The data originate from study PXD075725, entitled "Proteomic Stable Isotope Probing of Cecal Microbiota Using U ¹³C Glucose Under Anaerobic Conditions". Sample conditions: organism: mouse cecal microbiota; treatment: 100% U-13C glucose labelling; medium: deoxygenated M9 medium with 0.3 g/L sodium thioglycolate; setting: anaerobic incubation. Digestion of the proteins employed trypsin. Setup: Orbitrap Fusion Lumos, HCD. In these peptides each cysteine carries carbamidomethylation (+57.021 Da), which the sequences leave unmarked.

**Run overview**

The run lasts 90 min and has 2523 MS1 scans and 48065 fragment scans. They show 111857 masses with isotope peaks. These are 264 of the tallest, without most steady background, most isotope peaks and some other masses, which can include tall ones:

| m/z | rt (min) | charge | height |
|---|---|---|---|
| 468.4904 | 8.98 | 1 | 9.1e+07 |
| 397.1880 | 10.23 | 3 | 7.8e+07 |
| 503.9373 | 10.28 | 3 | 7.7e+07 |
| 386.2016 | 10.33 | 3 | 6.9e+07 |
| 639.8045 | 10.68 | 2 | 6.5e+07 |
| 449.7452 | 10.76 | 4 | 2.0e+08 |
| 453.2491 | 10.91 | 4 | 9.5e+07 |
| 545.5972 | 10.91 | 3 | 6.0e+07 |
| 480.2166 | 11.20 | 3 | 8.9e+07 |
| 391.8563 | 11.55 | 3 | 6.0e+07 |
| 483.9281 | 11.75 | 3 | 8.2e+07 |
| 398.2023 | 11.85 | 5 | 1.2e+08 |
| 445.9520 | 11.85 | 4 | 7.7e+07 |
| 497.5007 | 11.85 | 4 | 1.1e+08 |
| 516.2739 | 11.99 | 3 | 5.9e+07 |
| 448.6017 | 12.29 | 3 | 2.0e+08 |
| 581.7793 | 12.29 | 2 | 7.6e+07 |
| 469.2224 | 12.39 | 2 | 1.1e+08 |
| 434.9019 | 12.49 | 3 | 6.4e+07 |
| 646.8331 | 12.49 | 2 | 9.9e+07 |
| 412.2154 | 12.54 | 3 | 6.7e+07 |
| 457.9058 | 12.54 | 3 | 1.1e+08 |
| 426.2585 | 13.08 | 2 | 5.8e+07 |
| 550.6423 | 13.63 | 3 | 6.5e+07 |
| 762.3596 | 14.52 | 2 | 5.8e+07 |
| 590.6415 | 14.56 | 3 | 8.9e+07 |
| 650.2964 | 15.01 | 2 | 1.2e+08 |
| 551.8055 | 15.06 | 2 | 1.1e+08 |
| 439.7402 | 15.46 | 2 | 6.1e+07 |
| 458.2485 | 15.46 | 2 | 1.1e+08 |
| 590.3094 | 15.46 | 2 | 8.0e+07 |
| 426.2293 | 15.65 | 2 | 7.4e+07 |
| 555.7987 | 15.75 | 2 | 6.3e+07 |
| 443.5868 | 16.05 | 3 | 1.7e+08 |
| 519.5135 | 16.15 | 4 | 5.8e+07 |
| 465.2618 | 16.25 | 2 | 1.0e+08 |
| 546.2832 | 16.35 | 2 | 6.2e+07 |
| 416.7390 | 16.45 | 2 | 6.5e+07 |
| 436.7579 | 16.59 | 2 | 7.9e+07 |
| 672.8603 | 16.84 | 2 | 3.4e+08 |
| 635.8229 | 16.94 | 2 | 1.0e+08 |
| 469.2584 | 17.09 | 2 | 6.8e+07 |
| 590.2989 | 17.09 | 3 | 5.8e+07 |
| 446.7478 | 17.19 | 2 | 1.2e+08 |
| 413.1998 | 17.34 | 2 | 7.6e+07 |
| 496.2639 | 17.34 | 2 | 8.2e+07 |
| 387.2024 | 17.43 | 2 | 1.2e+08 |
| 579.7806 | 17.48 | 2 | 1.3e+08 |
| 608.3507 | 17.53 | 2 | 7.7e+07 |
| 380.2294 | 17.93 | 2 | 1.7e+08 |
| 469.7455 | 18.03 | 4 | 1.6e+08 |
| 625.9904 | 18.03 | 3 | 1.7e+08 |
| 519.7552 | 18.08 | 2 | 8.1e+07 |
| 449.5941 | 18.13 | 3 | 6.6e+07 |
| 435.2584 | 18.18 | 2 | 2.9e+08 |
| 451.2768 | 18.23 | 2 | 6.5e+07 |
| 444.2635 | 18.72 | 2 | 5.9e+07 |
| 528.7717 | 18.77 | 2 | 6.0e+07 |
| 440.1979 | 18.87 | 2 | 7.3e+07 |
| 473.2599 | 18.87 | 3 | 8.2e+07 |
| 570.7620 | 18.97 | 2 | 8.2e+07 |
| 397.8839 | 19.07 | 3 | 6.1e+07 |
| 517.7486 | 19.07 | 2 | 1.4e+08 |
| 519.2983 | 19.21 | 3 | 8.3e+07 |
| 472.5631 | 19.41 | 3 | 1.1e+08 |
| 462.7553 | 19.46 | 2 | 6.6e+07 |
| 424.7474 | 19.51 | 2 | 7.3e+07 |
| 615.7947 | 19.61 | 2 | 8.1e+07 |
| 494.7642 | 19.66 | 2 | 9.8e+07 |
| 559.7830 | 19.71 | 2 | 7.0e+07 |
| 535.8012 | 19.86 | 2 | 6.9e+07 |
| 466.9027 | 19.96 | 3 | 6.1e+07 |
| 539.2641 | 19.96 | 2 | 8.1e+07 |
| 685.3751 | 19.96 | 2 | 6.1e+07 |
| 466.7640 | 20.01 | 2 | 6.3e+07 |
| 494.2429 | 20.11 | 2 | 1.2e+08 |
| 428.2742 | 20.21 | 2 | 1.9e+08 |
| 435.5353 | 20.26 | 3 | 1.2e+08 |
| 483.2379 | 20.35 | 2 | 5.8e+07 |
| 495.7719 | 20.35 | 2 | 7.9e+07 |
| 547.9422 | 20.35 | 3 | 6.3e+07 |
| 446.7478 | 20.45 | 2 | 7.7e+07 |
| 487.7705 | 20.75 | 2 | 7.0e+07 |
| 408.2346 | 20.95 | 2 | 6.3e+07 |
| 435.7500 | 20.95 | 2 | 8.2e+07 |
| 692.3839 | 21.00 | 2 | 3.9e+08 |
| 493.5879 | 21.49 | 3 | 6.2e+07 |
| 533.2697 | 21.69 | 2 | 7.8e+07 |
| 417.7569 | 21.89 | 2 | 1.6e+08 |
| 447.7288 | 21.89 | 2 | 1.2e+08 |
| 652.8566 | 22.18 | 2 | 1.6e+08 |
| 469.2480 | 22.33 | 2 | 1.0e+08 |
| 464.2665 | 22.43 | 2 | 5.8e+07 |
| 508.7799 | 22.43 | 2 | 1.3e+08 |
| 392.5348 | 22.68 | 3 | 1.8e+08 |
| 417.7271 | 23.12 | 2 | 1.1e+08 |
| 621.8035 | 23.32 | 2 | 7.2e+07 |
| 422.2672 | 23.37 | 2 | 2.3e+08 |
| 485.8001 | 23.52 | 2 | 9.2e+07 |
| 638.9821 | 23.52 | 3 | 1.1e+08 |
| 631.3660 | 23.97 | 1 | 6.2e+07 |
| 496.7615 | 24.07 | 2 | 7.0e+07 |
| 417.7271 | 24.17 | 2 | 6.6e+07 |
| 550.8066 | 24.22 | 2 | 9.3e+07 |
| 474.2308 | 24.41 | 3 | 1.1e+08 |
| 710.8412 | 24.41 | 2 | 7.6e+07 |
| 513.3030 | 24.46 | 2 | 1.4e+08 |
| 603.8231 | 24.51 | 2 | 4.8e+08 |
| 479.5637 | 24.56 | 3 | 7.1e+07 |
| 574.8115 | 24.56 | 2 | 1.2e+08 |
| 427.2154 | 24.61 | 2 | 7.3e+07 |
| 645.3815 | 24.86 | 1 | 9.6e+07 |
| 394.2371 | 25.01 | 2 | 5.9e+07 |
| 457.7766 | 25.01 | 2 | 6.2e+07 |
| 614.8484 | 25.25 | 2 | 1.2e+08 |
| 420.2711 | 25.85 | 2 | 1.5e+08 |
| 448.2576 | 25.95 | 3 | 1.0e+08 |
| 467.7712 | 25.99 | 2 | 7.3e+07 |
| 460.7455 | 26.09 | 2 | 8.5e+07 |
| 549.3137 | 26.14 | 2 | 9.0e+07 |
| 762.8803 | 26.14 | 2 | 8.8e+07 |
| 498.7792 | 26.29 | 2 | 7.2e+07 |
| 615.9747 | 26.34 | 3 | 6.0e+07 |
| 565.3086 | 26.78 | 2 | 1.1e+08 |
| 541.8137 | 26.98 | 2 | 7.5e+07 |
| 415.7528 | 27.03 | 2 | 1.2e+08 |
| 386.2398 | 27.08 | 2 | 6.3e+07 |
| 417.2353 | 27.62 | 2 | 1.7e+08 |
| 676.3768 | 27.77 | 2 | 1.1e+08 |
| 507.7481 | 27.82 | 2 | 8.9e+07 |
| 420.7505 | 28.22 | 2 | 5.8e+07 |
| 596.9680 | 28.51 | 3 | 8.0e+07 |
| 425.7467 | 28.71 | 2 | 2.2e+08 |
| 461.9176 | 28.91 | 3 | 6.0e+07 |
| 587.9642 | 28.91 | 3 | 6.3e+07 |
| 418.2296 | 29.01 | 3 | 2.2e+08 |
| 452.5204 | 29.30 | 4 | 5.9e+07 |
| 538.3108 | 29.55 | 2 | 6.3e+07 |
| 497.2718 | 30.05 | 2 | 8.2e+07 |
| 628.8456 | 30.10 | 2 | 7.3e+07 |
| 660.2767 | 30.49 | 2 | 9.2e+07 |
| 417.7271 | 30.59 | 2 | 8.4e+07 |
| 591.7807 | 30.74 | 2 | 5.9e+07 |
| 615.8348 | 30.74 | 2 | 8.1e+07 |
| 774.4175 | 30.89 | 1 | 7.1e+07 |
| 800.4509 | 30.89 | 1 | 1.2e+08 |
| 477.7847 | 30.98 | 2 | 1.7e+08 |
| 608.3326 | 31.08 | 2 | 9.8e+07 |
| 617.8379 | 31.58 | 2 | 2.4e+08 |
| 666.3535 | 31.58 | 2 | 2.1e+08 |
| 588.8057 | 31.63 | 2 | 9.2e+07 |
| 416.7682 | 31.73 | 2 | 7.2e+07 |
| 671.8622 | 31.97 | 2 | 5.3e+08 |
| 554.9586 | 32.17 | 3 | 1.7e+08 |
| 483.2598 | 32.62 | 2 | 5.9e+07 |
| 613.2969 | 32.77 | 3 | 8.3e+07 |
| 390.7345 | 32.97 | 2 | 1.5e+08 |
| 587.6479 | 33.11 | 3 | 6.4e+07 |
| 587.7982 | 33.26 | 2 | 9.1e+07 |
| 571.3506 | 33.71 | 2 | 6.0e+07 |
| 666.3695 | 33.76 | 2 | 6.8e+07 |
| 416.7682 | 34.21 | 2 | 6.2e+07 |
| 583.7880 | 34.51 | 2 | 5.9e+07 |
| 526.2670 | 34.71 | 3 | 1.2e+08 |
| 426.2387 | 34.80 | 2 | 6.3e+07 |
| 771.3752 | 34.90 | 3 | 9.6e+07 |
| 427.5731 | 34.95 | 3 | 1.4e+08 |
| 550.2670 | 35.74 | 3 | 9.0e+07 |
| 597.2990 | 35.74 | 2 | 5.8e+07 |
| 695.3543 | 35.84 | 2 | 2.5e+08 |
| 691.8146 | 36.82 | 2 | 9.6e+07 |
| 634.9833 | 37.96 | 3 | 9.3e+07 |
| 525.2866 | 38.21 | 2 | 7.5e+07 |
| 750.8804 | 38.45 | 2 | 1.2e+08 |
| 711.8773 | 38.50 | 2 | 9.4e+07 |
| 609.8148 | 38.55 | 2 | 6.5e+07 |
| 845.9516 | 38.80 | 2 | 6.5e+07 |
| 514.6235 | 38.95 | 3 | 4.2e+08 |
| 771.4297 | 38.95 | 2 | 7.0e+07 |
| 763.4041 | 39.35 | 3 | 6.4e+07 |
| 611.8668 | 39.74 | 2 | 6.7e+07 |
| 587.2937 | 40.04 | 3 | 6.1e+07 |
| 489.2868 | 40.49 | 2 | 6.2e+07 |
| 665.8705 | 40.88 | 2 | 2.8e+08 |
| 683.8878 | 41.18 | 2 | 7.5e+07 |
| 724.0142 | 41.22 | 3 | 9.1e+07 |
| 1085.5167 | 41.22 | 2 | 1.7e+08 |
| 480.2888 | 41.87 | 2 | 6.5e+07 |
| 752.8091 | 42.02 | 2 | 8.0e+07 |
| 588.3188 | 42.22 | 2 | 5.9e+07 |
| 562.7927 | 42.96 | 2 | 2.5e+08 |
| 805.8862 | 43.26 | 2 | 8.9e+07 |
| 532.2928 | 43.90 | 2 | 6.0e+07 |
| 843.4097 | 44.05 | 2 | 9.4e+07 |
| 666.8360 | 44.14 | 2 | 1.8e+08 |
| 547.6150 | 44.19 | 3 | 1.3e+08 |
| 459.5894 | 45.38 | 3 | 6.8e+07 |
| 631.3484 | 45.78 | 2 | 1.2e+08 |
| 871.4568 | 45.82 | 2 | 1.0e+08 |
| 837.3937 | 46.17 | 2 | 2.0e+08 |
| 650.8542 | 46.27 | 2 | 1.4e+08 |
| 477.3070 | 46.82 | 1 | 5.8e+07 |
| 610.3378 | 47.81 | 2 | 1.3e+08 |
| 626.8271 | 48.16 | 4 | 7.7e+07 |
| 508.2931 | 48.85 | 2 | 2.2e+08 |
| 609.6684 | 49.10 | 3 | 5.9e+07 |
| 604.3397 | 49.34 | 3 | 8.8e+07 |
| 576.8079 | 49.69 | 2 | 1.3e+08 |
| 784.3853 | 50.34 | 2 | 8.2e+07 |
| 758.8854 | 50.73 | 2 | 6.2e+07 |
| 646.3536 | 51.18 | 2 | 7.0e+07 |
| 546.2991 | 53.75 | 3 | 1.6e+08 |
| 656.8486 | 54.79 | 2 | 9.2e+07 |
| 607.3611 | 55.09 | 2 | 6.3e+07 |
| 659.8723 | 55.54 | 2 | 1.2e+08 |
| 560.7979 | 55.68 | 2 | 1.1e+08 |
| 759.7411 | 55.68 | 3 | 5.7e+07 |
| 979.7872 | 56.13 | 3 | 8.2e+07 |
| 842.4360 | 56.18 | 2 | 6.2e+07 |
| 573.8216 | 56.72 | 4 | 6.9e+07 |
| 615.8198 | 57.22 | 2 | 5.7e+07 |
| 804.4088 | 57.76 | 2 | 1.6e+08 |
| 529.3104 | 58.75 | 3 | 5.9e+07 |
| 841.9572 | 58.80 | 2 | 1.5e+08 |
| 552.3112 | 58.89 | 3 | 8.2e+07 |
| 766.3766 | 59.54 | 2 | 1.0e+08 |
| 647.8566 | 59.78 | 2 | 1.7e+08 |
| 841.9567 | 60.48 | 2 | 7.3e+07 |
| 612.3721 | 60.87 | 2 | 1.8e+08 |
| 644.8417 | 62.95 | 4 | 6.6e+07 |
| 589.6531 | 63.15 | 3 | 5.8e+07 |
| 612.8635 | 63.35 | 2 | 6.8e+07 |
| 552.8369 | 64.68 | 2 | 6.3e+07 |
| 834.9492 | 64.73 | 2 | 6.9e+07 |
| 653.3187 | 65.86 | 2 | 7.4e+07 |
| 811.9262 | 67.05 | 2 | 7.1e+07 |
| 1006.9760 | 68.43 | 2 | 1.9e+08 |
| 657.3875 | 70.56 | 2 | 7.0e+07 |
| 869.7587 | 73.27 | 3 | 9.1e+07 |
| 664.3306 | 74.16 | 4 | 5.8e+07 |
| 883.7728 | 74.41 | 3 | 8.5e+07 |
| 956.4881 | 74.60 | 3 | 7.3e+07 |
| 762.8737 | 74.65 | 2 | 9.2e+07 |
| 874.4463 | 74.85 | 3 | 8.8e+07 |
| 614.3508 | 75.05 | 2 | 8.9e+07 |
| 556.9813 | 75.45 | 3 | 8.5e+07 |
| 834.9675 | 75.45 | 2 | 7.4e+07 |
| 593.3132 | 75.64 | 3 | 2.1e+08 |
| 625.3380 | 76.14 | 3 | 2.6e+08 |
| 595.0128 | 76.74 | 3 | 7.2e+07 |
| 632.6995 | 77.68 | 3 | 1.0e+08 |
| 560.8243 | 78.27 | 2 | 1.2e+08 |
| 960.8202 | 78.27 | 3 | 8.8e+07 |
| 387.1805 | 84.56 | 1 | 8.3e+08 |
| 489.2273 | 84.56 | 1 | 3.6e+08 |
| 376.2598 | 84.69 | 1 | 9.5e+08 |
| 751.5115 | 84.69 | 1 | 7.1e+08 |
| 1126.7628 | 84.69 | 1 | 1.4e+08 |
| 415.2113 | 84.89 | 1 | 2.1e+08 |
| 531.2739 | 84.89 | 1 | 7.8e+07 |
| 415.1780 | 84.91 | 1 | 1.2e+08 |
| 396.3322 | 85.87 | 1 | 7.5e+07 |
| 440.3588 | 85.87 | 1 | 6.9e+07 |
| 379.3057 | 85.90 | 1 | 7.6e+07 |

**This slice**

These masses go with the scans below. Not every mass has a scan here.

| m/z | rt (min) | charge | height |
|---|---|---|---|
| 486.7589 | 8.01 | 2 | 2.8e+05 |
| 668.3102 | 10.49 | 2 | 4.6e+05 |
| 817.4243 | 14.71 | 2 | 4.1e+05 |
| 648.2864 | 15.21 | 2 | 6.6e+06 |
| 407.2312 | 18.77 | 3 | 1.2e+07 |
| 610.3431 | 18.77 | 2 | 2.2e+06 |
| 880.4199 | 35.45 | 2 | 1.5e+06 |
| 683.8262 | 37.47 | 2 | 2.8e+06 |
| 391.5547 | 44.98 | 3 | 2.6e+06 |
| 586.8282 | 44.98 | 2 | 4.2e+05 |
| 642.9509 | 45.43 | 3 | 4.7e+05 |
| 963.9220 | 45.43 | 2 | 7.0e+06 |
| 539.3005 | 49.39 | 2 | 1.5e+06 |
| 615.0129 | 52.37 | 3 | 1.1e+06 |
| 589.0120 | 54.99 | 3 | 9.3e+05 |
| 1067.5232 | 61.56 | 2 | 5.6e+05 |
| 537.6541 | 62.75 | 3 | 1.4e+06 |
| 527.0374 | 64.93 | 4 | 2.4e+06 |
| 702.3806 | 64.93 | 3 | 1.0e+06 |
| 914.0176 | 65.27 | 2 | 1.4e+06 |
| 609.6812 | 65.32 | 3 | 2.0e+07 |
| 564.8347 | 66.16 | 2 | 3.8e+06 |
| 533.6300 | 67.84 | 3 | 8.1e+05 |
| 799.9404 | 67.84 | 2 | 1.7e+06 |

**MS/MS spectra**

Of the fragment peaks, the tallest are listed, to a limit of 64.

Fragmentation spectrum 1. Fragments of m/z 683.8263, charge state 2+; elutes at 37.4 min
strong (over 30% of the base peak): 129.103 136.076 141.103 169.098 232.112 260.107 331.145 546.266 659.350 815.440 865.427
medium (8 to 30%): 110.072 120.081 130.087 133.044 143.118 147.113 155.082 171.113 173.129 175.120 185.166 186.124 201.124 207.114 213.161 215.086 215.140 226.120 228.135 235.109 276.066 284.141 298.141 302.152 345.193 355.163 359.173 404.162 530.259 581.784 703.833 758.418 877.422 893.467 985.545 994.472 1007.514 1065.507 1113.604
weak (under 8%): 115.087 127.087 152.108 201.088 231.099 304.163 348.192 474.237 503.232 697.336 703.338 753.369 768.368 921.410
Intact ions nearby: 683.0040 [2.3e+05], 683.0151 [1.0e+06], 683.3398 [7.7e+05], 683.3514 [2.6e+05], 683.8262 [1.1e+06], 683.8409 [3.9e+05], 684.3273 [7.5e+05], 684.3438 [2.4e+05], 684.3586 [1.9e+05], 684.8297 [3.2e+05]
What it could be: {"TRDEVMTIDMR": 0.35}
Ion assignments: y1+ +R = 175.120; y7+ = 865.427; y8+ +E = 994.472; y3-NH3+ = 404.162; a3+ = 345.193

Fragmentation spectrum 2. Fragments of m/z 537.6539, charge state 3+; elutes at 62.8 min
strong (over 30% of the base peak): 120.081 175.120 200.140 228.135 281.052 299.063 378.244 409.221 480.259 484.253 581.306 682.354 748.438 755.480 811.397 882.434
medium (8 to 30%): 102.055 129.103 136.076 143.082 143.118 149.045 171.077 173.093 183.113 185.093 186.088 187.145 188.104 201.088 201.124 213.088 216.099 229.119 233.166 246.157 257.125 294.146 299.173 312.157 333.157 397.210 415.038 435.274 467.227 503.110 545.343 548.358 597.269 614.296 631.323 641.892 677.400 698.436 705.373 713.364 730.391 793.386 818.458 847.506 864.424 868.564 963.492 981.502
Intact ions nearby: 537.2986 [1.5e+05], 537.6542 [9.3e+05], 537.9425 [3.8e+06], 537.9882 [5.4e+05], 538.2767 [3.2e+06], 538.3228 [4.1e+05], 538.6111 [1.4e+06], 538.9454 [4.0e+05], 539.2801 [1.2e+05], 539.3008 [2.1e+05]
What it could be: {"NTLDLSVIPIIKER": 0.90}
Ion assignments: y1+ +R = 175.120; y4+ +IKE = 545.343; y6+ +PI = 755.480; y6++ = 378.244; y7+ +I = 868.564; y11++ = 641.892; y12++ +L = 698.436; b2+ +NT = 216.099; b3-NH3+ = 312.157; a2+ = 188.104; immonium E = 102.055
Another precursor seems to contribute: NLANAFVAETTAYAR (3+), giving b2+ = 228.135; y2+ = 246.157; b3+ = 299.173; y3+ = 409.221; y4+ = 480.259; b5+ = 484.253; y5+ = 581.306; b6+ = 631.323; y6+ = 682.354; b7+ = 730.391; y7+ = 811.397; y8+ = 882.434; y9+ = 981.502

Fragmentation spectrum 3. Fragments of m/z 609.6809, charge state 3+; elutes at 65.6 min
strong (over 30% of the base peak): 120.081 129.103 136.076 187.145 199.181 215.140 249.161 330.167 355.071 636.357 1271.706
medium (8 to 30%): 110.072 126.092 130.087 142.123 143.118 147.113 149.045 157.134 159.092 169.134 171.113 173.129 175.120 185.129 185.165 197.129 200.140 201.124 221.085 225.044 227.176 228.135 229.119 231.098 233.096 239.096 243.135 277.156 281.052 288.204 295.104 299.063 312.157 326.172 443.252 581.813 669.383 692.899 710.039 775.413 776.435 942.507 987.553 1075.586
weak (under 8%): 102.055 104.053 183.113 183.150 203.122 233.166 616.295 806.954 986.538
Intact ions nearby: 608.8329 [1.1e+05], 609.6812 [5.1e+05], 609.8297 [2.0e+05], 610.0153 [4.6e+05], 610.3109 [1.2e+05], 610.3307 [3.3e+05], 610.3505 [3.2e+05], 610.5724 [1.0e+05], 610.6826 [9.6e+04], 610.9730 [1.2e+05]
What it could be: {"ITEVIPVDLAIEQMKK": 0.90}
Ion assignments: y1+ +K = 147.113; y6+ = 776.435; y9+ +DLA = 1075.586; y11+ +PV = 1271.706; y11++ = 636.357; y12++ +I = 692.899; y14++ +EV = 806.954; b2+ +IT = 215.140; b4+ +EV = 443.252; y1-H2O+ = 129.103; y1-NH3+ = 130.087; b2-H2O+ = 197.129; b3-H2O+ = 326.172; a2+ = 187.145; int(PVD) = 312.157; int(TEV) = 330.167; immonium E = 102.055; immonium M = 104.053

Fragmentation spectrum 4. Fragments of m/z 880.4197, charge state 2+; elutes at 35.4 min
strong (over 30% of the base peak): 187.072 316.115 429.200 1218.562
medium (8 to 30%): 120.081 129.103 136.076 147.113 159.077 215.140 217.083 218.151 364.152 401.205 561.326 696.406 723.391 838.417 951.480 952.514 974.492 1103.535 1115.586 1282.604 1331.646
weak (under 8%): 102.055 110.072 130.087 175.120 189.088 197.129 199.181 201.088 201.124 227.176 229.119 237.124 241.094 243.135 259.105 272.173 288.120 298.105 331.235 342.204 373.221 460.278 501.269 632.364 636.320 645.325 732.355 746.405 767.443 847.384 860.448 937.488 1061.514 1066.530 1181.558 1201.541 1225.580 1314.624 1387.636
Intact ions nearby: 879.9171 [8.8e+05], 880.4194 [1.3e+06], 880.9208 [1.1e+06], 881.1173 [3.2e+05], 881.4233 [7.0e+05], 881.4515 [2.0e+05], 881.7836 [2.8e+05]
What it could be: {"DAEIIDENNNATELAK": 0.99}
Ion assignments: y1+ +K = 147.113; y2+ +A = 218.151; y3+ +L = 331.235; y4+ +E = 460.278; y5+ +T = 561.326; y6+ +A = 632.364; y7+ +N = 746.405; y8+ +N = 860.448; y9+ +N = 974.492; y10+ +E = 1103.535; y11+ +D = 1218.562; y12+ +I = 1331.646; b2+ +DA = 187.072; b3+ +E = 316.115; b4+ +I = 429.200; y1-H2O+ = 129.103; y1-NH3+ = 130.087; y2-NH3+ = 201.124; y11-NH3+ = 1201.541; y12-NH3+ = 1314.624; b3-H2O+ = 298.105; a2+ = 159.077; a3+ = 288.120; a4+ = 401.205; int(II-CO) = 199.181; int(AE) = 201.088; int(EI-CO) = 215.140; int(II) = 227.176; int(ID) = 229.119; int(EI) = 243.135; int(IID) = 342.204; immonium E = 102.055

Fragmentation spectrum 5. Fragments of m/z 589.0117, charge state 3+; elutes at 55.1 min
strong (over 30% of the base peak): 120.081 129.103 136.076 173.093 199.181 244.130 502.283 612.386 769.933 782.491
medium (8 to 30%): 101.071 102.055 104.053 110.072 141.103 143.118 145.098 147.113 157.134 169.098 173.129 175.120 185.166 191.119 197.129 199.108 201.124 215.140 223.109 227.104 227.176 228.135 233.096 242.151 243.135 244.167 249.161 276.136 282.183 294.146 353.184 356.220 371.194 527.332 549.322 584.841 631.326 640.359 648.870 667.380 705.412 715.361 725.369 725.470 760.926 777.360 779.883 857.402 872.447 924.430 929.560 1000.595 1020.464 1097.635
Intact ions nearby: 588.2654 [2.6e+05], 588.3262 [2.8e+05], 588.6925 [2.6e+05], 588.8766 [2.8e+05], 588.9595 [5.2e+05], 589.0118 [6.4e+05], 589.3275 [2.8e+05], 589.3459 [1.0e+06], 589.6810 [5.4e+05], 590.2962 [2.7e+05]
What it could be: {"LIEIQAPEVILRNEK": 0.99}
Ion assignments: y1+ +K = 147.113; y9+ = 1097.635; y9++ = 549.322; y10++ +A = 584.841; y11++ +Q = 648.870; y12++ +I = 705.412; y13++ +E = 769.933; b2+ +LI = 227.176; b3+ +E = 356.220; y1-H2O+ = 129.103; y11-NH3++ = 640.359; y13-H2O++ = 760.926; a2+ = 199.181; int(EIQ-H2O) = 353.184; int(EIQ) = 371.194; immonium Q = 101.071; immonium E = 102.055

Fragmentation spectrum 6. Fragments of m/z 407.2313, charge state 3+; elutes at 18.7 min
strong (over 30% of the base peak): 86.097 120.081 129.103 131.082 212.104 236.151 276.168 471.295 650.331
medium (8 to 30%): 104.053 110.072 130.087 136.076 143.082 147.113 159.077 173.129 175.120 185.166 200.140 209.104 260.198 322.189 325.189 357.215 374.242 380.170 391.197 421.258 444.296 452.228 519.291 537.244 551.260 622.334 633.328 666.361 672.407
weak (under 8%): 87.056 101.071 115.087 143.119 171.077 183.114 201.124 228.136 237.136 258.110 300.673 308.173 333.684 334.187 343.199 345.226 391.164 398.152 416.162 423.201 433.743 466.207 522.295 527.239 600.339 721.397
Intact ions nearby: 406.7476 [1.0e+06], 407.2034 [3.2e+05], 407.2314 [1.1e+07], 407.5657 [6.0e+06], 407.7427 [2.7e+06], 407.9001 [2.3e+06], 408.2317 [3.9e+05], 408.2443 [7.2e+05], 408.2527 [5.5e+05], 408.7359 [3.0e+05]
What it could be: {"IAHVDGGVPNIK": 0.90, "LAHVDGGVPNIK": 0.10}
These differ only by I and L, which have the same mass.
Ion assignments for the first candidate: y1+ +K = 147.113; y2+ +I = 260.198; y3+ +N = 374.242; y4+ +P = 471.295; y4++ = 236.151; b3+ +IAH = 322.189; b4+ +V = 421.258; b7+ +DGG = 650.331; y1-H2O+ = 129.103; y1-NH3+ = 130.087; y3-NH3+ = 357.215; int(AHV) = 308.173; int(PNI) = 325.189; int(AHVD) = 423.201; immonium L/I = 86.097; immonium N = 87.056; immonium H = 110.072
Another precursor seems to contribute: HGQGFAGLYNR (3+), giving y1+ = 175.120; b4+ = 380.170; y3+ = 452.228; b5+ = 527.239; y5+ = 622.334

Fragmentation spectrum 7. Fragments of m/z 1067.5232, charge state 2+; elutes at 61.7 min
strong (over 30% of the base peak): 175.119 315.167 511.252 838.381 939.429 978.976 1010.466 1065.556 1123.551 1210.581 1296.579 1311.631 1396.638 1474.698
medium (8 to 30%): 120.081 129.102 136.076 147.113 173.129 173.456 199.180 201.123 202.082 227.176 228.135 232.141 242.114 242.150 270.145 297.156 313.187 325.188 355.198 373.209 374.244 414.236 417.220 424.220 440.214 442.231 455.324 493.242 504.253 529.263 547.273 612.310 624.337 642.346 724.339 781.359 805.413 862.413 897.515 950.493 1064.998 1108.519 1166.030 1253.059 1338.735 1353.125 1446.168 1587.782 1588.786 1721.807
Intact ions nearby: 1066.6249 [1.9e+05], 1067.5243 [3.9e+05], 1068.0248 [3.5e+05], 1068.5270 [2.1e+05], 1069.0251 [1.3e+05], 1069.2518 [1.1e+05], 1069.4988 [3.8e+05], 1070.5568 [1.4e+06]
What it could be: {"SSLSTALYTSLATGGGYSGQGR": 0.99}
Ion assignments: y1+ +R = 175.119; y2+ +G = 232.141; y4+ +GQ = 417.220; y5+ +S = 504.253; y7+ +GY = 724.339; y8+ +G = 781.359; y9+ +G = 838.381; y10+ +T = 939.429; y11+ +A = 1010.466; y12+ +L = 1123.551; y13+ +S = 1210.581; y14+ +T = 1311.631; y15+ +Y = 1474.698; y16+ +L = 1587.782; b6+ = 547.273; b3-H2O+ = 270.145; b6-H2O+ = 529.263; b7-H2O+ = 642.346; b8-H2O+ = 805.413; int(SL-CO) = 173.129; int(SL) = 201.123; int(LSTA) = 373.209; immonium Y = 136.076; y16+ 13C = 1588.786

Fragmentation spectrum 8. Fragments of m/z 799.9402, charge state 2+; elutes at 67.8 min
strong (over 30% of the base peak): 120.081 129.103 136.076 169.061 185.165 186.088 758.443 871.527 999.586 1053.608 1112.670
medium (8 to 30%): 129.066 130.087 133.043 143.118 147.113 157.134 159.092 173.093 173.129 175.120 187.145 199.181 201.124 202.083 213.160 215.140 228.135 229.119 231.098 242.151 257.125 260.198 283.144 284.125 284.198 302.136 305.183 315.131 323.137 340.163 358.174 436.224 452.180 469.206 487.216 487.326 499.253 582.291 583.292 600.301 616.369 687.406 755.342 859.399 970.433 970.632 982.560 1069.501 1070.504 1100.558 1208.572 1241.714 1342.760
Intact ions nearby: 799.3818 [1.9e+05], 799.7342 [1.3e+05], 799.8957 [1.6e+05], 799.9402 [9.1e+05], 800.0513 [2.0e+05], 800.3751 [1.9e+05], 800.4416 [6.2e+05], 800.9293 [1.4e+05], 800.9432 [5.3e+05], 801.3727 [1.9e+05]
What it could be: {"GQATEIQIAAENILK": 0.99}
Ion assignments: y1+ +K = 147.113; y2+ +L = 260.198; y4+ +NI = 487.326; y5+ +E = 616.369; y6+ +A = 687.406; y7+ +A = 758.443; y8+ +I = 871.527; y9+ +Q = 999.586; y10+ +I = 1112.670; y11+ +E = 1241.714; y12+ +T = 1342.760; b2+ +GQ = 186.088; b3+ +A = 257.125; b4+ +T = 358.174; b5+ +E = 487.216; b6+ +I = 600.301; y1-H2O+ = 129.103; y1-NH3+ = 130.087; y9-NH3+ = 982.560; b2-NH3+ = 169.061; b4-H2O+ = 340.163; b5-H2O+ = 469.206; b6-H2O+ = 582.291; int(AT) = 173.093; int(NI) = 228.135; int(TE) = 231.098; int(IQ) = 242.151; int(ATE-H2O) = 284.125; int(ATE) = 302.136; int(AEN) = 315.131

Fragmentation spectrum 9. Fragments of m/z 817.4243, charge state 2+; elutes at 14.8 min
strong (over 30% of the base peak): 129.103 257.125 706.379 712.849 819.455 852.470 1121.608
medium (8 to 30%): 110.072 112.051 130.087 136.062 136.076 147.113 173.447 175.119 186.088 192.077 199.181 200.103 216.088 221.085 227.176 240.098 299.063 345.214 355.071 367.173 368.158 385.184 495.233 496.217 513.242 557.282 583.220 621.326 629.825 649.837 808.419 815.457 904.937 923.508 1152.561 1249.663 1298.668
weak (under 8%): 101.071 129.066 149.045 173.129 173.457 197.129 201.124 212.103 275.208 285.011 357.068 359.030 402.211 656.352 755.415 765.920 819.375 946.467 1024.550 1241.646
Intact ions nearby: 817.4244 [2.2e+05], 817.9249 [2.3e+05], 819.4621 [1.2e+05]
What it could be: {"QQQQLRYEQEKR": 0.50}
Ion assignments: y1+ +R = 175.119; y8+ = 1121.608; y9+ +Q = 1249.663; b2+ +QQ = 257.125; b3+ +Q = 385.184; b4+ +Q = 513.242; b2-NH3+ = 240.098; b3-H2O+ = 367.173; b3-NH3+ = 368.158; b4-H2O+ = 495.233; b4-NH3+ = 496.217; a1+ = 101.071; parent-H2O++ = 808.419; immonium Y = 136.076

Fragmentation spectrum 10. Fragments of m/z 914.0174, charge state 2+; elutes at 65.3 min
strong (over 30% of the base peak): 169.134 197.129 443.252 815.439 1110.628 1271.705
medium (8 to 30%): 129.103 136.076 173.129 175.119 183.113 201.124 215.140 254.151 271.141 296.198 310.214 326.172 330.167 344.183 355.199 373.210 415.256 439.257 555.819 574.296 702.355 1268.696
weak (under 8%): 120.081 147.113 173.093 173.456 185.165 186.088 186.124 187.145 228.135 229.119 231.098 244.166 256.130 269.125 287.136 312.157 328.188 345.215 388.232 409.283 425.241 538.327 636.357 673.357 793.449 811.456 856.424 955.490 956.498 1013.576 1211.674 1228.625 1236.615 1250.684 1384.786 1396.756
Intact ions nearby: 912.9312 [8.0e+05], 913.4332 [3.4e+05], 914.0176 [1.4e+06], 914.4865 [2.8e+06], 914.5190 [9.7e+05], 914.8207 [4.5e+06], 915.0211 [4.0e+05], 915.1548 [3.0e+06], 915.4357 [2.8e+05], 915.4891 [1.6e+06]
Same neutral mass as scan 3, at another charge and at about the same time. Shared peaks include that scan's b2+, b4+, y1+, y11+ and y11++.
What it could be: {"ITEVIPVDLAIEQMKK": 0.90}
Ion assignments: y1+ +K = 147.113; y11+ = 1271.705; y11++ = 636.357; y12+ +I = 1384.786; b2+ +IT = 215.140; b3+ +E = 344.183; b4+ +V = 443.252; y1-H2O+ = 129.103; b2-H2O+ = 197.129; b3-H2O+ = 326.172; b4-H2O+ = 425.241; b5-H2O+ = 538.327; a2+ = 187.145; a4+ = 415.256; int(VIP) = 310.214; int(PVD) = 312.157; int(VDL) = 328.188; int(TEV) = 330.167; int(VIPV) = 409.283; int(EVIP) = 439.257
Another precursor seems to contribute: VTATPVLEYAGGSVQGTPVVLQGENVR (3+), giving y1+ = 175.119; b2+ = 201.124; b4+ = 373.210; y3+ = 388.232; y5+ = 574.296; y6+ = 702.355; b8+ = 811.456; y7+ = 815.439; y9+ = 1013.576; y10+ = 1110.628; y11+ = 1211.674; y12+ = 1268.696; y13+ = 1396.756

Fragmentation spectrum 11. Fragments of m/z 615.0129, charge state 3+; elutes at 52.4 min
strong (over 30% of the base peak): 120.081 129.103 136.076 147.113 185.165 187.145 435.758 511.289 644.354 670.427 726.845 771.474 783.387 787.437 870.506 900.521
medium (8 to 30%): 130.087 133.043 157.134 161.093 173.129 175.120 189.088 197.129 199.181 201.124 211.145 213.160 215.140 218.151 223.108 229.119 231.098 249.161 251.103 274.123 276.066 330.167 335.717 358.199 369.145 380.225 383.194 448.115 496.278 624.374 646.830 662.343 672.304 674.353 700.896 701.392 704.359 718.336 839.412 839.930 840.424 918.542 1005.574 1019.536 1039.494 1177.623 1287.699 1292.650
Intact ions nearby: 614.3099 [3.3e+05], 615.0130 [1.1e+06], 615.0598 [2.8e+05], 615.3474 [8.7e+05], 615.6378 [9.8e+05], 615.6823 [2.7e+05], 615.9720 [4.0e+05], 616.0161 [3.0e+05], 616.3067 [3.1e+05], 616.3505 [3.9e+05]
Against scan 3, this peptide measures about 16.00 Da heavier. The peaks in common include that scan's b2+ and y1+. Moved by the same mass, divided by the ion's charge: that scan's y11+ to 1287.699, y11++ to 644.354, y12++ to 700.896.
What it could be: {"ITEVIPVDLAIEQM[Oxidation]KK": 0.90}
Ion assignments: y1+ +K = 147.113; y11+ = 1287.699; y11++ = 644.354; y12++ +I = 700.896; b2+ +IT = 215.140; y1-H2O+ = 129.103; y1-NH3+ = 130.087; b2-H2O+ = 197.129; a2+ = 187.145

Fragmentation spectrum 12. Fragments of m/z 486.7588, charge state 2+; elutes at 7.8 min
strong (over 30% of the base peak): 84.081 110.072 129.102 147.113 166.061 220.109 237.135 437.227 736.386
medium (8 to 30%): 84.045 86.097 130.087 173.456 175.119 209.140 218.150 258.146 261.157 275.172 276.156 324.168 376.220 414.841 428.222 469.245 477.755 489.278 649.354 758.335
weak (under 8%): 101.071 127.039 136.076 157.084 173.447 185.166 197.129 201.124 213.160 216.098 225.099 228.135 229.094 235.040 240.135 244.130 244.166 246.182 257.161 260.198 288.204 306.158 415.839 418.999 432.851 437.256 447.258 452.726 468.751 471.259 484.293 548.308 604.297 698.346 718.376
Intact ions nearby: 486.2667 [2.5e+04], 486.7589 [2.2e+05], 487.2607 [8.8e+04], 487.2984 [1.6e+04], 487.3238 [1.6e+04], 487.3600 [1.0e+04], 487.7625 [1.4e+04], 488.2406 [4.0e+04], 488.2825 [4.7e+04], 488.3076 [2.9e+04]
What it could be: {"VHSTTATQK": 0.99}
Ion assignments: y1+ +K = 147.113; y2+ +Q = 275.172; y3+ +T = 376.220; y4+ +A = 447.258; y5+ +T = 548.308; y6+ +T = 649.354; y7+ +S = 736.386; y8++ +H = 437.227; b2+ +VH = 237.135; b3+ +S = 324.168; b7+ = 698.346; y1-H2O+ = 129.102; y1-NH3+ = 130.087; y2-H2O+ = 257.161; y2-NH3+ = 258.146; y7-H2O+ = 718.376; y8-H2O++ = 428.222; b3-H2O+ = 306.158; a2+ = 209.140; parent-H2O++ = 477.755; int(HS) = 225.099; immonium Q-NH3 = 84.045; immonium K-NH3 = 84.081; immonium Q = 101.071; immonium H = 110.072

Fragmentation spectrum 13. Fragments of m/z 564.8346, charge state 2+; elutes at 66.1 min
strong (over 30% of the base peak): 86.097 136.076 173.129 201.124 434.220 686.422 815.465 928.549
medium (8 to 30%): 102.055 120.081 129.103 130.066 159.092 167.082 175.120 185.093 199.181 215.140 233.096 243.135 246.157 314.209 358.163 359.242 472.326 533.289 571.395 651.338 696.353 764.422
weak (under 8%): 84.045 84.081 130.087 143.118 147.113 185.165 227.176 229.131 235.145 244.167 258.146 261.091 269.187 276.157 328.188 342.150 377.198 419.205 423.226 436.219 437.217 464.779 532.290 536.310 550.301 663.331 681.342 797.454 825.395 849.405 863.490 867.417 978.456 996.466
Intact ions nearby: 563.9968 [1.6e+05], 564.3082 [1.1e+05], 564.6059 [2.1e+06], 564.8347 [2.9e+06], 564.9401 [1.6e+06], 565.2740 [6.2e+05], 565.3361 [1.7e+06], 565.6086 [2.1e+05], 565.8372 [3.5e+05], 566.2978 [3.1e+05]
What it could be: {"SLIEDVILAR": 0.99}
Ion assignments: y1+ +R = 175.120; y2+ +A = 246.157; y3+ +L = 359.242; y4+ +I = 472.326; y5+ +V = 571.395; y6+ +D = 686.422; y7+ +E = 815.465; y8+ +I = 928.549; y8++ = 464.779; b2+ +SL = 201.124; b3+ +I = 314.209; y2-NH3+ = 229.131; y7-H2O+ = 797.454; a2+ = 173.129; int(LI-CO) = 199.181; int(LI) = 227.176; int(DVI) = 328.188; int(IED) = 358.163; immonium E-H2O = 84.045; immonium L/I = 86.097; immonium E = 102.055
Another precursor seems to contribute: ELGHIMWEYVGMAR (3+), giving b2+ = 243.135; y3+ = 377.198; y4+ = 434.220; b4+ = 437.217; y5+ = 533.289; b5+ = 550.301; b6+ = 681.342; y6+ = 696.353; y7+ = 825.395; b7+ = 867.417; b8+ = 996.466

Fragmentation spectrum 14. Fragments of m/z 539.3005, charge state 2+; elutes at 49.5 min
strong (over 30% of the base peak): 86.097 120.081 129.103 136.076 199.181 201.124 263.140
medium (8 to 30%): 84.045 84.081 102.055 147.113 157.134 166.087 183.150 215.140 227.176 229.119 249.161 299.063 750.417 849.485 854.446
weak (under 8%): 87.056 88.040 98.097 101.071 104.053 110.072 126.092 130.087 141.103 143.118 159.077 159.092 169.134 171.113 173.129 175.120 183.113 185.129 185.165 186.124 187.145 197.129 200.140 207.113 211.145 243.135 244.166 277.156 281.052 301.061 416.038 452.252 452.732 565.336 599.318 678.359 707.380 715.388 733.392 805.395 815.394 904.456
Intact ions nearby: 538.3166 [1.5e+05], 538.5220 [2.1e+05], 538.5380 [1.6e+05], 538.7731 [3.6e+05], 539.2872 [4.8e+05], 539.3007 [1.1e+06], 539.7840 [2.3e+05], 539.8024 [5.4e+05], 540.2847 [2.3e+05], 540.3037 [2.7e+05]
What it could be: {"DIVGQLSFAK": 0.99}
Ion assignments: y1+ +K = 147.113; y4+ +SFA = 452.252; y5+ +L = 565.336; y7+ +GQ = 750.417; y8+ +V = 849.485; b2+ +DI = 229.119; y1-H2O+ = 129.103; y1-NH3+ = 130.087; y2-H2O+ = 200.140; y7-NH3+ = 733.392; a1+ = 88.040; a2+ = 201.124; immonium Q-NH3 = 84.045; immonium K-NH3 = 84.081; immonium L/I = 86.097; immonium Q = 101.071; immonium F = 120.081

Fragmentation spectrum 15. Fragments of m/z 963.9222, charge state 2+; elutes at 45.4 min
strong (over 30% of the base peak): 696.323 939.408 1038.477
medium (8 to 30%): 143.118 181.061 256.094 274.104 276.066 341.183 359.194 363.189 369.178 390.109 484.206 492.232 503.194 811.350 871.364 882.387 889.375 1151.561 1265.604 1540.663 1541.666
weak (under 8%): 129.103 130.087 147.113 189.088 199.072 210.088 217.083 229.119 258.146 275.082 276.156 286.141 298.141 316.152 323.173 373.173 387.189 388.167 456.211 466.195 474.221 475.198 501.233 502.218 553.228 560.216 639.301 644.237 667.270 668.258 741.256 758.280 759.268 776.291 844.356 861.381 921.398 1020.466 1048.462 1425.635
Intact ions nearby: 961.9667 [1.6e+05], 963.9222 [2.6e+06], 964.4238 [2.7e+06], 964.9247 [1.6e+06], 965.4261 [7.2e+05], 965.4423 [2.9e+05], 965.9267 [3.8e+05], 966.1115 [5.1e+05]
What it could be: {"ESGIDCNIVGADGFESEK": 0.99}
Ion assignments: y1+ +K = 147.113; y2+ +E = 276.156; y3+ +S = 363.189; y4+ +E = 492.232; y5+ +F = 639.301; y6+ +G = 696.323; y7+ +D = 811.350; y8+ +A = 882.387; y9+ +G = 939.408; y10+ +V = 1038.477; y11+ +I = 1151.561; y12+ +N = 1265.604; y13+ +C = 1425.635; y14+ +D = 1540.663; b2+ +ES = 217.083; b3+ +G = 274.104; b4+ +I = 387.189; b5+ +D = 502.218; b7+ +CN = 776.291; b8+ +I = 889.375; y1-H2O+ = 129.103; y1-NH3+ = 130.087; y2-H2O+ = 258.146; y4-H2O+ = 474.221; y9-H2O+ = 921.398; y10-H2O+ = 1020.466; b2-H2O+ = 199.072; b3-H2O+ = 256.094; b4-H2O+ = 369.178; b5-H2O+ = 484.206; b6-H2O+ = 644.237; b7-H2O+ = 758.280; b7-NH3+ = 759.268; b8-H2O+ = 871.364; a2+ = 189.088; a4+ = 359.194; a8+ = 861.381; int(ID) = 229.119; int(CN) = 275.082; int(DC) = 276.066; int(GID) = 286.141; int(SGID) = 373.173; int(CNI) = 388.167; int(DCN) = 390.109; int(IDCN) = 503.194; y14+ 13C = 1541.666

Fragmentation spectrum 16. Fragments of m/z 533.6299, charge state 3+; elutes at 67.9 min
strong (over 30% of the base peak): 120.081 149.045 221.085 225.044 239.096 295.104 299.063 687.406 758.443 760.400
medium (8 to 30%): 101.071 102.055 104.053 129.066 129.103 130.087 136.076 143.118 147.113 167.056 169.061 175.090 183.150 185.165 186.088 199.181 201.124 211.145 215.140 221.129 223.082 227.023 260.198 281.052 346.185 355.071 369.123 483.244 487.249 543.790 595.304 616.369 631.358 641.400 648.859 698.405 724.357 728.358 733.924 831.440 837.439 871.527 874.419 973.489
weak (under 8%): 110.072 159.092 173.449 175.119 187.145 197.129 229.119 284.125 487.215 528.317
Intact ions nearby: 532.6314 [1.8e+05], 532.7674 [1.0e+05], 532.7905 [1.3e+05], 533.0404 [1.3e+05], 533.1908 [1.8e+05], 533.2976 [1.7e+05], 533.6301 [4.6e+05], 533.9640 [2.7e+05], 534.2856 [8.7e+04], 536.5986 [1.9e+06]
Same neutral mass as scan 8, in a different charge state and at about the same time. Shared peaks include that scan's b2+, b5+, y1+, y2+, y5+, y6+, y7+ and y8+.
What it could be: {"GQATEIQIAAENILK": 0.99}
Ion assignments: y1+ +K = 147.113; y2+ +L = 260.198; y3++ +I = 187.145; y5+ +EN = 616.369; y6+ +A = 687.406; y7+ +A = 758.443; y8+ +I = 871.527; b2+ +GQ = 186.088; b5+ +ATE = 487.215; b7+ +IQ = 728.358; y1-H2O+ = 129.103; y1-NH3+ = 130.087; b2-NH3+ = 169.061; immonium Q = 101.071; immonium E = 102.055

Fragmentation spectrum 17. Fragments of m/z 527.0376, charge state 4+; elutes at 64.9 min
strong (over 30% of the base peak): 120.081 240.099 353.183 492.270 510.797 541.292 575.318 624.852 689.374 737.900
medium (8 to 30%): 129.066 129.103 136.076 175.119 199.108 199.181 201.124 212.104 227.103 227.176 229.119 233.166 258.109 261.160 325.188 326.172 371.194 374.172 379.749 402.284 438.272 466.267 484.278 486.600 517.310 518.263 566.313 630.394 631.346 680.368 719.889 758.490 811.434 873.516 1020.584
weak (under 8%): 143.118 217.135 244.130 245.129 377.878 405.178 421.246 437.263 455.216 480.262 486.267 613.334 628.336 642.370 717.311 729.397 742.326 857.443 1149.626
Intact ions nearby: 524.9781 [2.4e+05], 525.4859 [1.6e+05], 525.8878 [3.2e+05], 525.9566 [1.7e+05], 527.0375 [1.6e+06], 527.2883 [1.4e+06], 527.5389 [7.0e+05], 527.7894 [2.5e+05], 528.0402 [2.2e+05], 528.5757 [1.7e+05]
What it could be: {"EQLIFPEVEFDKIDKVR": 0.99}
Ion assignments: y1+ +R = 175.119; y3+ +KV = 402.284; y4+ +D = 517.310; y5+ +I = 630.394; y6+ +K = 758.490; y6++ = 379.749; y7+ +D = 873.516; y7++ = 437.263; y8+ +F = 1020.584; y8++ = 510.797; y9+ +E = 1149.626; y9++ = 575.318; y10++ +V = 624.852; y11++ +E = 689.374; y12++ +P = 737.900; y12+++ = 492.270; y13++ +F = 811.434; y13+++ = 541.292; b2+ +EQ = 258.109; b3+ +L = 371.194; b4+ +I = 484.278; b5+ +F = 631.346; b7+ +PE = 857.443; y9-H2O++ = 566.313; y11-H2O++ = 680.368; b2-H2O+ = 240.099; b3-H2O+ = 353.183; b4-H2O+ = 466.267; b5-H2O+ = 613.334; int(PE-CO) = 199.108; int(LI-CO) = 199.181; int(EV-CO) = 201.124; int(FP-CO) = 217.135; int(PE) = 227.103; int(LI) = 227.176; int(EV) = 229.119; int(IF-CO) = 233.166; int(DK) = 244.130; int(FP) = 245.129; int(IF) = 261.160; int(PEV) = 326.172; int(FPE) = 374.172; int(PEVE) = 455.216; int(PEVEFD) = 717.311; immonium F = 120.081

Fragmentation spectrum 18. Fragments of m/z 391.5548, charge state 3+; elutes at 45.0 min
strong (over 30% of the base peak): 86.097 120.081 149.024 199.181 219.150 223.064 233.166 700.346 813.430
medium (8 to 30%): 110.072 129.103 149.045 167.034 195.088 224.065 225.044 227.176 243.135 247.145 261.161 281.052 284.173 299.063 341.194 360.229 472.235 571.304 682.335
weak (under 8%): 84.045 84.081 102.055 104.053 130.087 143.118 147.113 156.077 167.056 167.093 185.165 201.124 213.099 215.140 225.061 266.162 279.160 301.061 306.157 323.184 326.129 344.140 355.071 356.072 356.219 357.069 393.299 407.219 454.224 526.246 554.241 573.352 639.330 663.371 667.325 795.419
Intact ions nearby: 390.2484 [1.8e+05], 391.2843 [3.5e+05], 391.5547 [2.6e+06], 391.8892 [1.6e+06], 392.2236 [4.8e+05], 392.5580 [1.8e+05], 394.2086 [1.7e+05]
What it could be: {"VFIVEIMGHK": 0.99}
Ion assignments: y1+ +K = 147.113; y2+ +H = 284.173; y3+ +G = 341.194; y4+ +M = 472.235; y7+ +VEI = 813.430; y7++ = 407.219; b2+ +VF = 247.145; b3+ +I = 360.229; y1-H2O+ = 129.103; y1-NH3+ = 130.087; y2-H2O+ = 266.162; y3-H2O+ = 323.184; y4-H2O+ = 454.224; y7-H2O+ = 795.419; a2+ = 219.150; int(MGH) = 326.129; immonium E-H2O = 84.045; immonium K-NH3 = 84.081; immonium L/I = 86.097; immonium E = 102.055; immonium M = 104.053; immonium H = 110.072; immonium F = 120.081

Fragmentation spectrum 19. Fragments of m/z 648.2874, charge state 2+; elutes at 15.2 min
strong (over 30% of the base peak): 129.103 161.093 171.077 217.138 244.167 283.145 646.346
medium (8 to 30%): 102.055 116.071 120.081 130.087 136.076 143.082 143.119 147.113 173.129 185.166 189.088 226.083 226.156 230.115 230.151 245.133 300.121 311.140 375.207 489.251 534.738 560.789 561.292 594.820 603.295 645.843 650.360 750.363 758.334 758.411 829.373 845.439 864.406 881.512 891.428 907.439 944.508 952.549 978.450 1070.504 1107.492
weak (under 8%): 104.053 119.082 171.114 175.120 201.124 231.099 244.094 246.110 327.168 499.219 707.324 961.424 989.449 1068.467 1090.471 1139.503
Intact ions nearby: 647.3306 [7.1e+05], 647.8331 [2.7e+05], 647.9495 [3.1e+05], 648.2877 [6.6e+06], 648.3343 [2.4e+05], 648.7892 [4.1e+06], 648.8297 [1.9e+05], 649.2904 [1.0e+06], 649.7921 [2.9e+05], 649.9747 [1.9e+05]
What it could be: {"STENNFNNMPK": 0.99}
Ion assignments: y1+ +K = 147.113; y2+ +P = 244.167; y3+ +M = 375.207; y4+ +N = 489.251; y5+ +N = 603.295; y6+ +F = 750.363; y7+ +N = 864.406; y8+ +N = 978.450; y9+ +E = 1107.492; b2+ +ST = 189.088; y1-H2O+ = 129.103; y1-NH3+ = 130.087; y2-H2O+ = 226.156; y8-NH3+ = 961.424; y9-NH3+ = 1090.471; b2-H2O+ = 171.077; b3-H2O+ = 300.121; a2+ = 161.093; immonium E = 102.055; immonium M = 104.053; immonium F = 120.081

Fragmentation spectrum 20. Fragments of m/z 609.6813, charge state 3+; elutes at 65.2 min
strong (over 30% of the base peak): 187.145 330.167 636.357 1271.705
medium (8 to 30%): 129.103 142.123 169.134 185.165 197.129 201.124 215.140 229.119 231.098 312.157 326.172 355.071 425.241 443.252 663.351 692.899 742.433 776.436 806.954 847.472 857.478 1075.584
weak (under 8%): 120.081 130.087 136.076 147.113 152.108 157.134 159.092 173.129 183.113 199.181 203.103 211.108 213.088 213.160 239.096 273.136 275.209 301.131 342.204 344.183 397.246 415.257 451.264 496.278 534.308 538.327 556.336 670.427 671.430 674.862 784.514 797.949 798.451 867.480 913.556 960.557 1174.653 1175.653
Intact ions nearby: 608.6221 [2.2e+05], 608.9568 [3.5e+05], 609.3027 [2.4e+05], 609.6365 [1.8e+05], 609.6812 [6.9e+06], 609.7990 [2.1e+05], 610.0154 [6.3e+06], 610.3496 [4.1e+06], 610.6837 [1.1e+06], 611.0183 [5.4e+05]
Same precursor as scan 3 and at about the same time. Recurring here: scan 3's b4+, y1+, y6+, y9+, y11+, y11++, y12++ and y14++.
What it could be: {"ITEVIPVDLAIEQMKK": 0.99}
Ion assignments: y1+ +K = 147.113; y2+ +K = 275.209; y4+ +QM = 534.308; y5+ +E = 663.351; y6+ +I = 776.436; y7+ +A = 847.472; y8+ +L = 960.557; y9+ +D = 1075.584; y10+ +V = 1174.653; y11+ +P = 1271.705; y11++ = 636.357; y12++ +I = 692.899; y13++ +V = 742.433; y14++ +E = 806.954; y15++ +T = 857.478; b2+ +IT = 215.140; b3+ +E = 344.183; b4+ +V = 443.252; b5+ +I = 556.336; b8+ +PVD = 867.480; y1-H2O+ = 129.103; y1-NH3+ = 130.087; y14-H2O++ = 797.949; b2-H2O+ = 197.129; b3-H2O+ = 326.172; b4-H2O+ = 425.241; b5-H2O+ = 538.327; a2+ = 187.145; a4+ = 415.257; int(VI-CO) = 185.165; int(EV-CO) = 201.124; int(TE-CO) = 203.103; int(EV-H2O) = 211.108; int(TE-H2O) = 213.088; int(VI) = 213.160; int(EV) = 229.119; int(TE) = 231.098; int(PVD) = 312.157; int(TEV) = 330.167; int(EVI) = 342.204; int(PVDLA) = 496.278; y14-H2O++ 13C = 798.451; y10+ 13C = 1175.653

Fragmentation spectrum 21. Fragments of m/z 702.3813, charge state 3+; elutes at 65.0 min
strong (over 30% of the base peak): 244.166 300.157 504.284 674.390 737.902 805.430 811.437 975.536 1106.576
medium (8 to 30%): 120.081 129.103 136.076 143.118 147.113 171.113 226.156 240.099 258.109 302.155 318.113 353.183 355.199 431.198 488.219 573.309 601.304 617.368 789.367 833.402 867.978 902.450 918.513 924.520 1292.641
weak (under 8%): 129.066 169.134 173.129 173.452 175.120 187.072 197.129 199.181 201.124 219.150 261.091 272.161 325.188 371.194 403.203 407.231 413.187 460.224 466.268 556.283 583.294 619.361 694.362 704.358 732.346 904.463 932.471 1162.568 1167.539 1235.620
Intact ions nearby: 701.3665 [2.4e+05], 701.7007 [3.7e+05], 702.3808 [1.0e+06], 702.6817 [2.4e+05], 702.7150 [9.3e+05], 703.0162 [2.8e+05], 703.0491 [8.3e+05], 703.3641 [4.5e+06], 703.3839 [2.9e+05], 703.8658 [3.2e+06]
The same neutral mass as scan 17, in a different charge state and at about the same time. Shared peaks include scan 17's b2+, b3+, y1+, y12++ and y13++.
What it could be: {"EQLIFPEVEFDKIDKVR": 0.90}
Ion assignments: y1+ +R = 175.120; y12++ = 737.902; y13++ +F = 811.437; y14++ +I = 867.978; y15++ +L = 924.520; b2+ +EQ = 258.109; b3+ +L = 371.194; b2-H2O+ = 240.099; b3-H2O+ = 353.183; b4-H2O+ = 466.268; immonium F = 120.081
Another precursor seems to contribute: LGEMGLMGIPYPK (2+), giving y1+ = 147.113; b2+ = 171.113; y2+ = 244.166; b3+ = 300.157; y3+ = 407.231; b4+ = 431.198; b5+ = 488.219; y4+ = 504.284; b6+ = 601.304; y5+ = 617.368; y6+ = 674.390; b7+ = 732.346; b8+ = 789.367; y7+ = 805.430; b9+ = 902.450; y8+ = 918.513; y9+ = 975.536; y10+ = 1106.576; b11+ = 1162.568; y11+ = 1235.620; y12+ = 1292.641

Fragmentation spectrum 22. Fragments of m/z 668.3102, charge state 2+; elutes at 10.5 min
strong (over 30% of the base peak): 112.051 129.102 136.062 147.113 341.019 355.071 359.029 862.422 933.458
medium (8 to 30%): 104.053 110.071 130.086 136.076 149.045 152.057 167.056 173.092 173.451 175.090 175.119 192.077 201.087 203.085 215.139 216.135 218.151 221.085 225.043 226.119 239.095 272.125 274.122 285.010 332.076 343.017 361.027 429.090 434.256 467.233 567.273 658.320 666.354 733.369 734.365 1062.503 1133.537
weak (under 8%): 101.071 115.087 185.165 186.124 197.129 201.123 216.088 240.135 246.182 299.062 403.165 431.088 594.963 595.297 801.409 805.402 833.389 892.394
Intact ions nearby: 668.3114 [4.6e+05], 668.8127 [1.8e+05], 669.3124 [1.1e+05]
What it could be: {"MAAEAGANADKMR": 0.99}
Ion assignments: y1+ +R = 175.119; y3+ +KM = 434.256; y6+ +NAD = 734.365; y7+ +A = 805.402; y8+ +G = 862.422; y9+ +A = 933.458; y9++ = 467.233; y10+ +E = 1062.503; y11+ +A = 1133.537; y11++ = 567.273; b2+ +MA = 203.085; b3+ +A = 274.122; b4+ +E = 403.165; a2+ = 175.090; int(AAE) = 272.125; immonium M = 104.053

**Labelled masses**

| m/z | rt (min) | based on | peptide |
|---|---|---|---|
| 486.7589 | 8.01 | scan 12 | VHSTTATQK |
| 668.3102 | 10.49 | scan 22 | MAAEAGANADKMR |
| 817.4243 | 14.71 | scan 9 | QQQQLRYEQEKR (uncertain) |
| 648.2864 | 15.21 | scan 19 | STENNFNNMPK |
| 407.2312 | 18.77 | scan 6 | IAHVDGGVPNIK |
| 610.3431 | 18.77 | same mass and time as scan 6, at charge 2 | IAHVDGGVPNIK |
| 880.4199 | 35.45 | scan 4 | DAEIIDENNNATELAK |
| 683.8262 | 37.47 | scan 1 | TRDEVMTIDMR (only a guess) |
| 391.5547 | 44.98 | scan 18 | VFIVEIMGHK |
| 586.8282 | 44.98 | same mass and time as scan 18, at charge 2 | VFIVEIMGHK |
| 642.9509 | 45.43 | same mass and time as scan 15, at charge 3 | ESGIDCNIVGADGFESEK |
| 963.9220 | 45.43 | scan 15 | ESGIDCNIVGADGFESEK |
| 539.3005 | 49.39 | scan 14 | DIVGQLSFAK |
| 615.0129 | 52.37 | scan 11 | ITEVIPVDLAIEQM[Oxidation]KK |
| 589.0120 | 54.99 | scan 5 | LIEIQAPEVILRNEK |
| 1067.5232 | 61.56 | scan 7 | SSLSTALYTSLATGGGYSGQGR |
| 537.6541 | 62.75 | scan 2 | NTLDLSVIPIIKER |
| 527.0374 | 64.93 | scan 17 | EQLIFPEVEFDKIDKVR |
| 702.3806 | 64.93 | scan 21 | EQLIFPEVEFDKIDKVR |
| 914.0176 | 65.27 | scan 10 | ITEVIPVDLAIEQMKK |
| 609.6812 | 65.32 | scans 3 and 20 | ITEVIPVDLAIEQMKK |
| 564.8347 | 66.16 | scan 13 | SLIEDVILAR |
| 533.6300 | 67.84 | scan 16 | GQATEIQIAAENILK |
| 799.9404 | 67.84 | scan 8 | GQATEIQIAAENILK |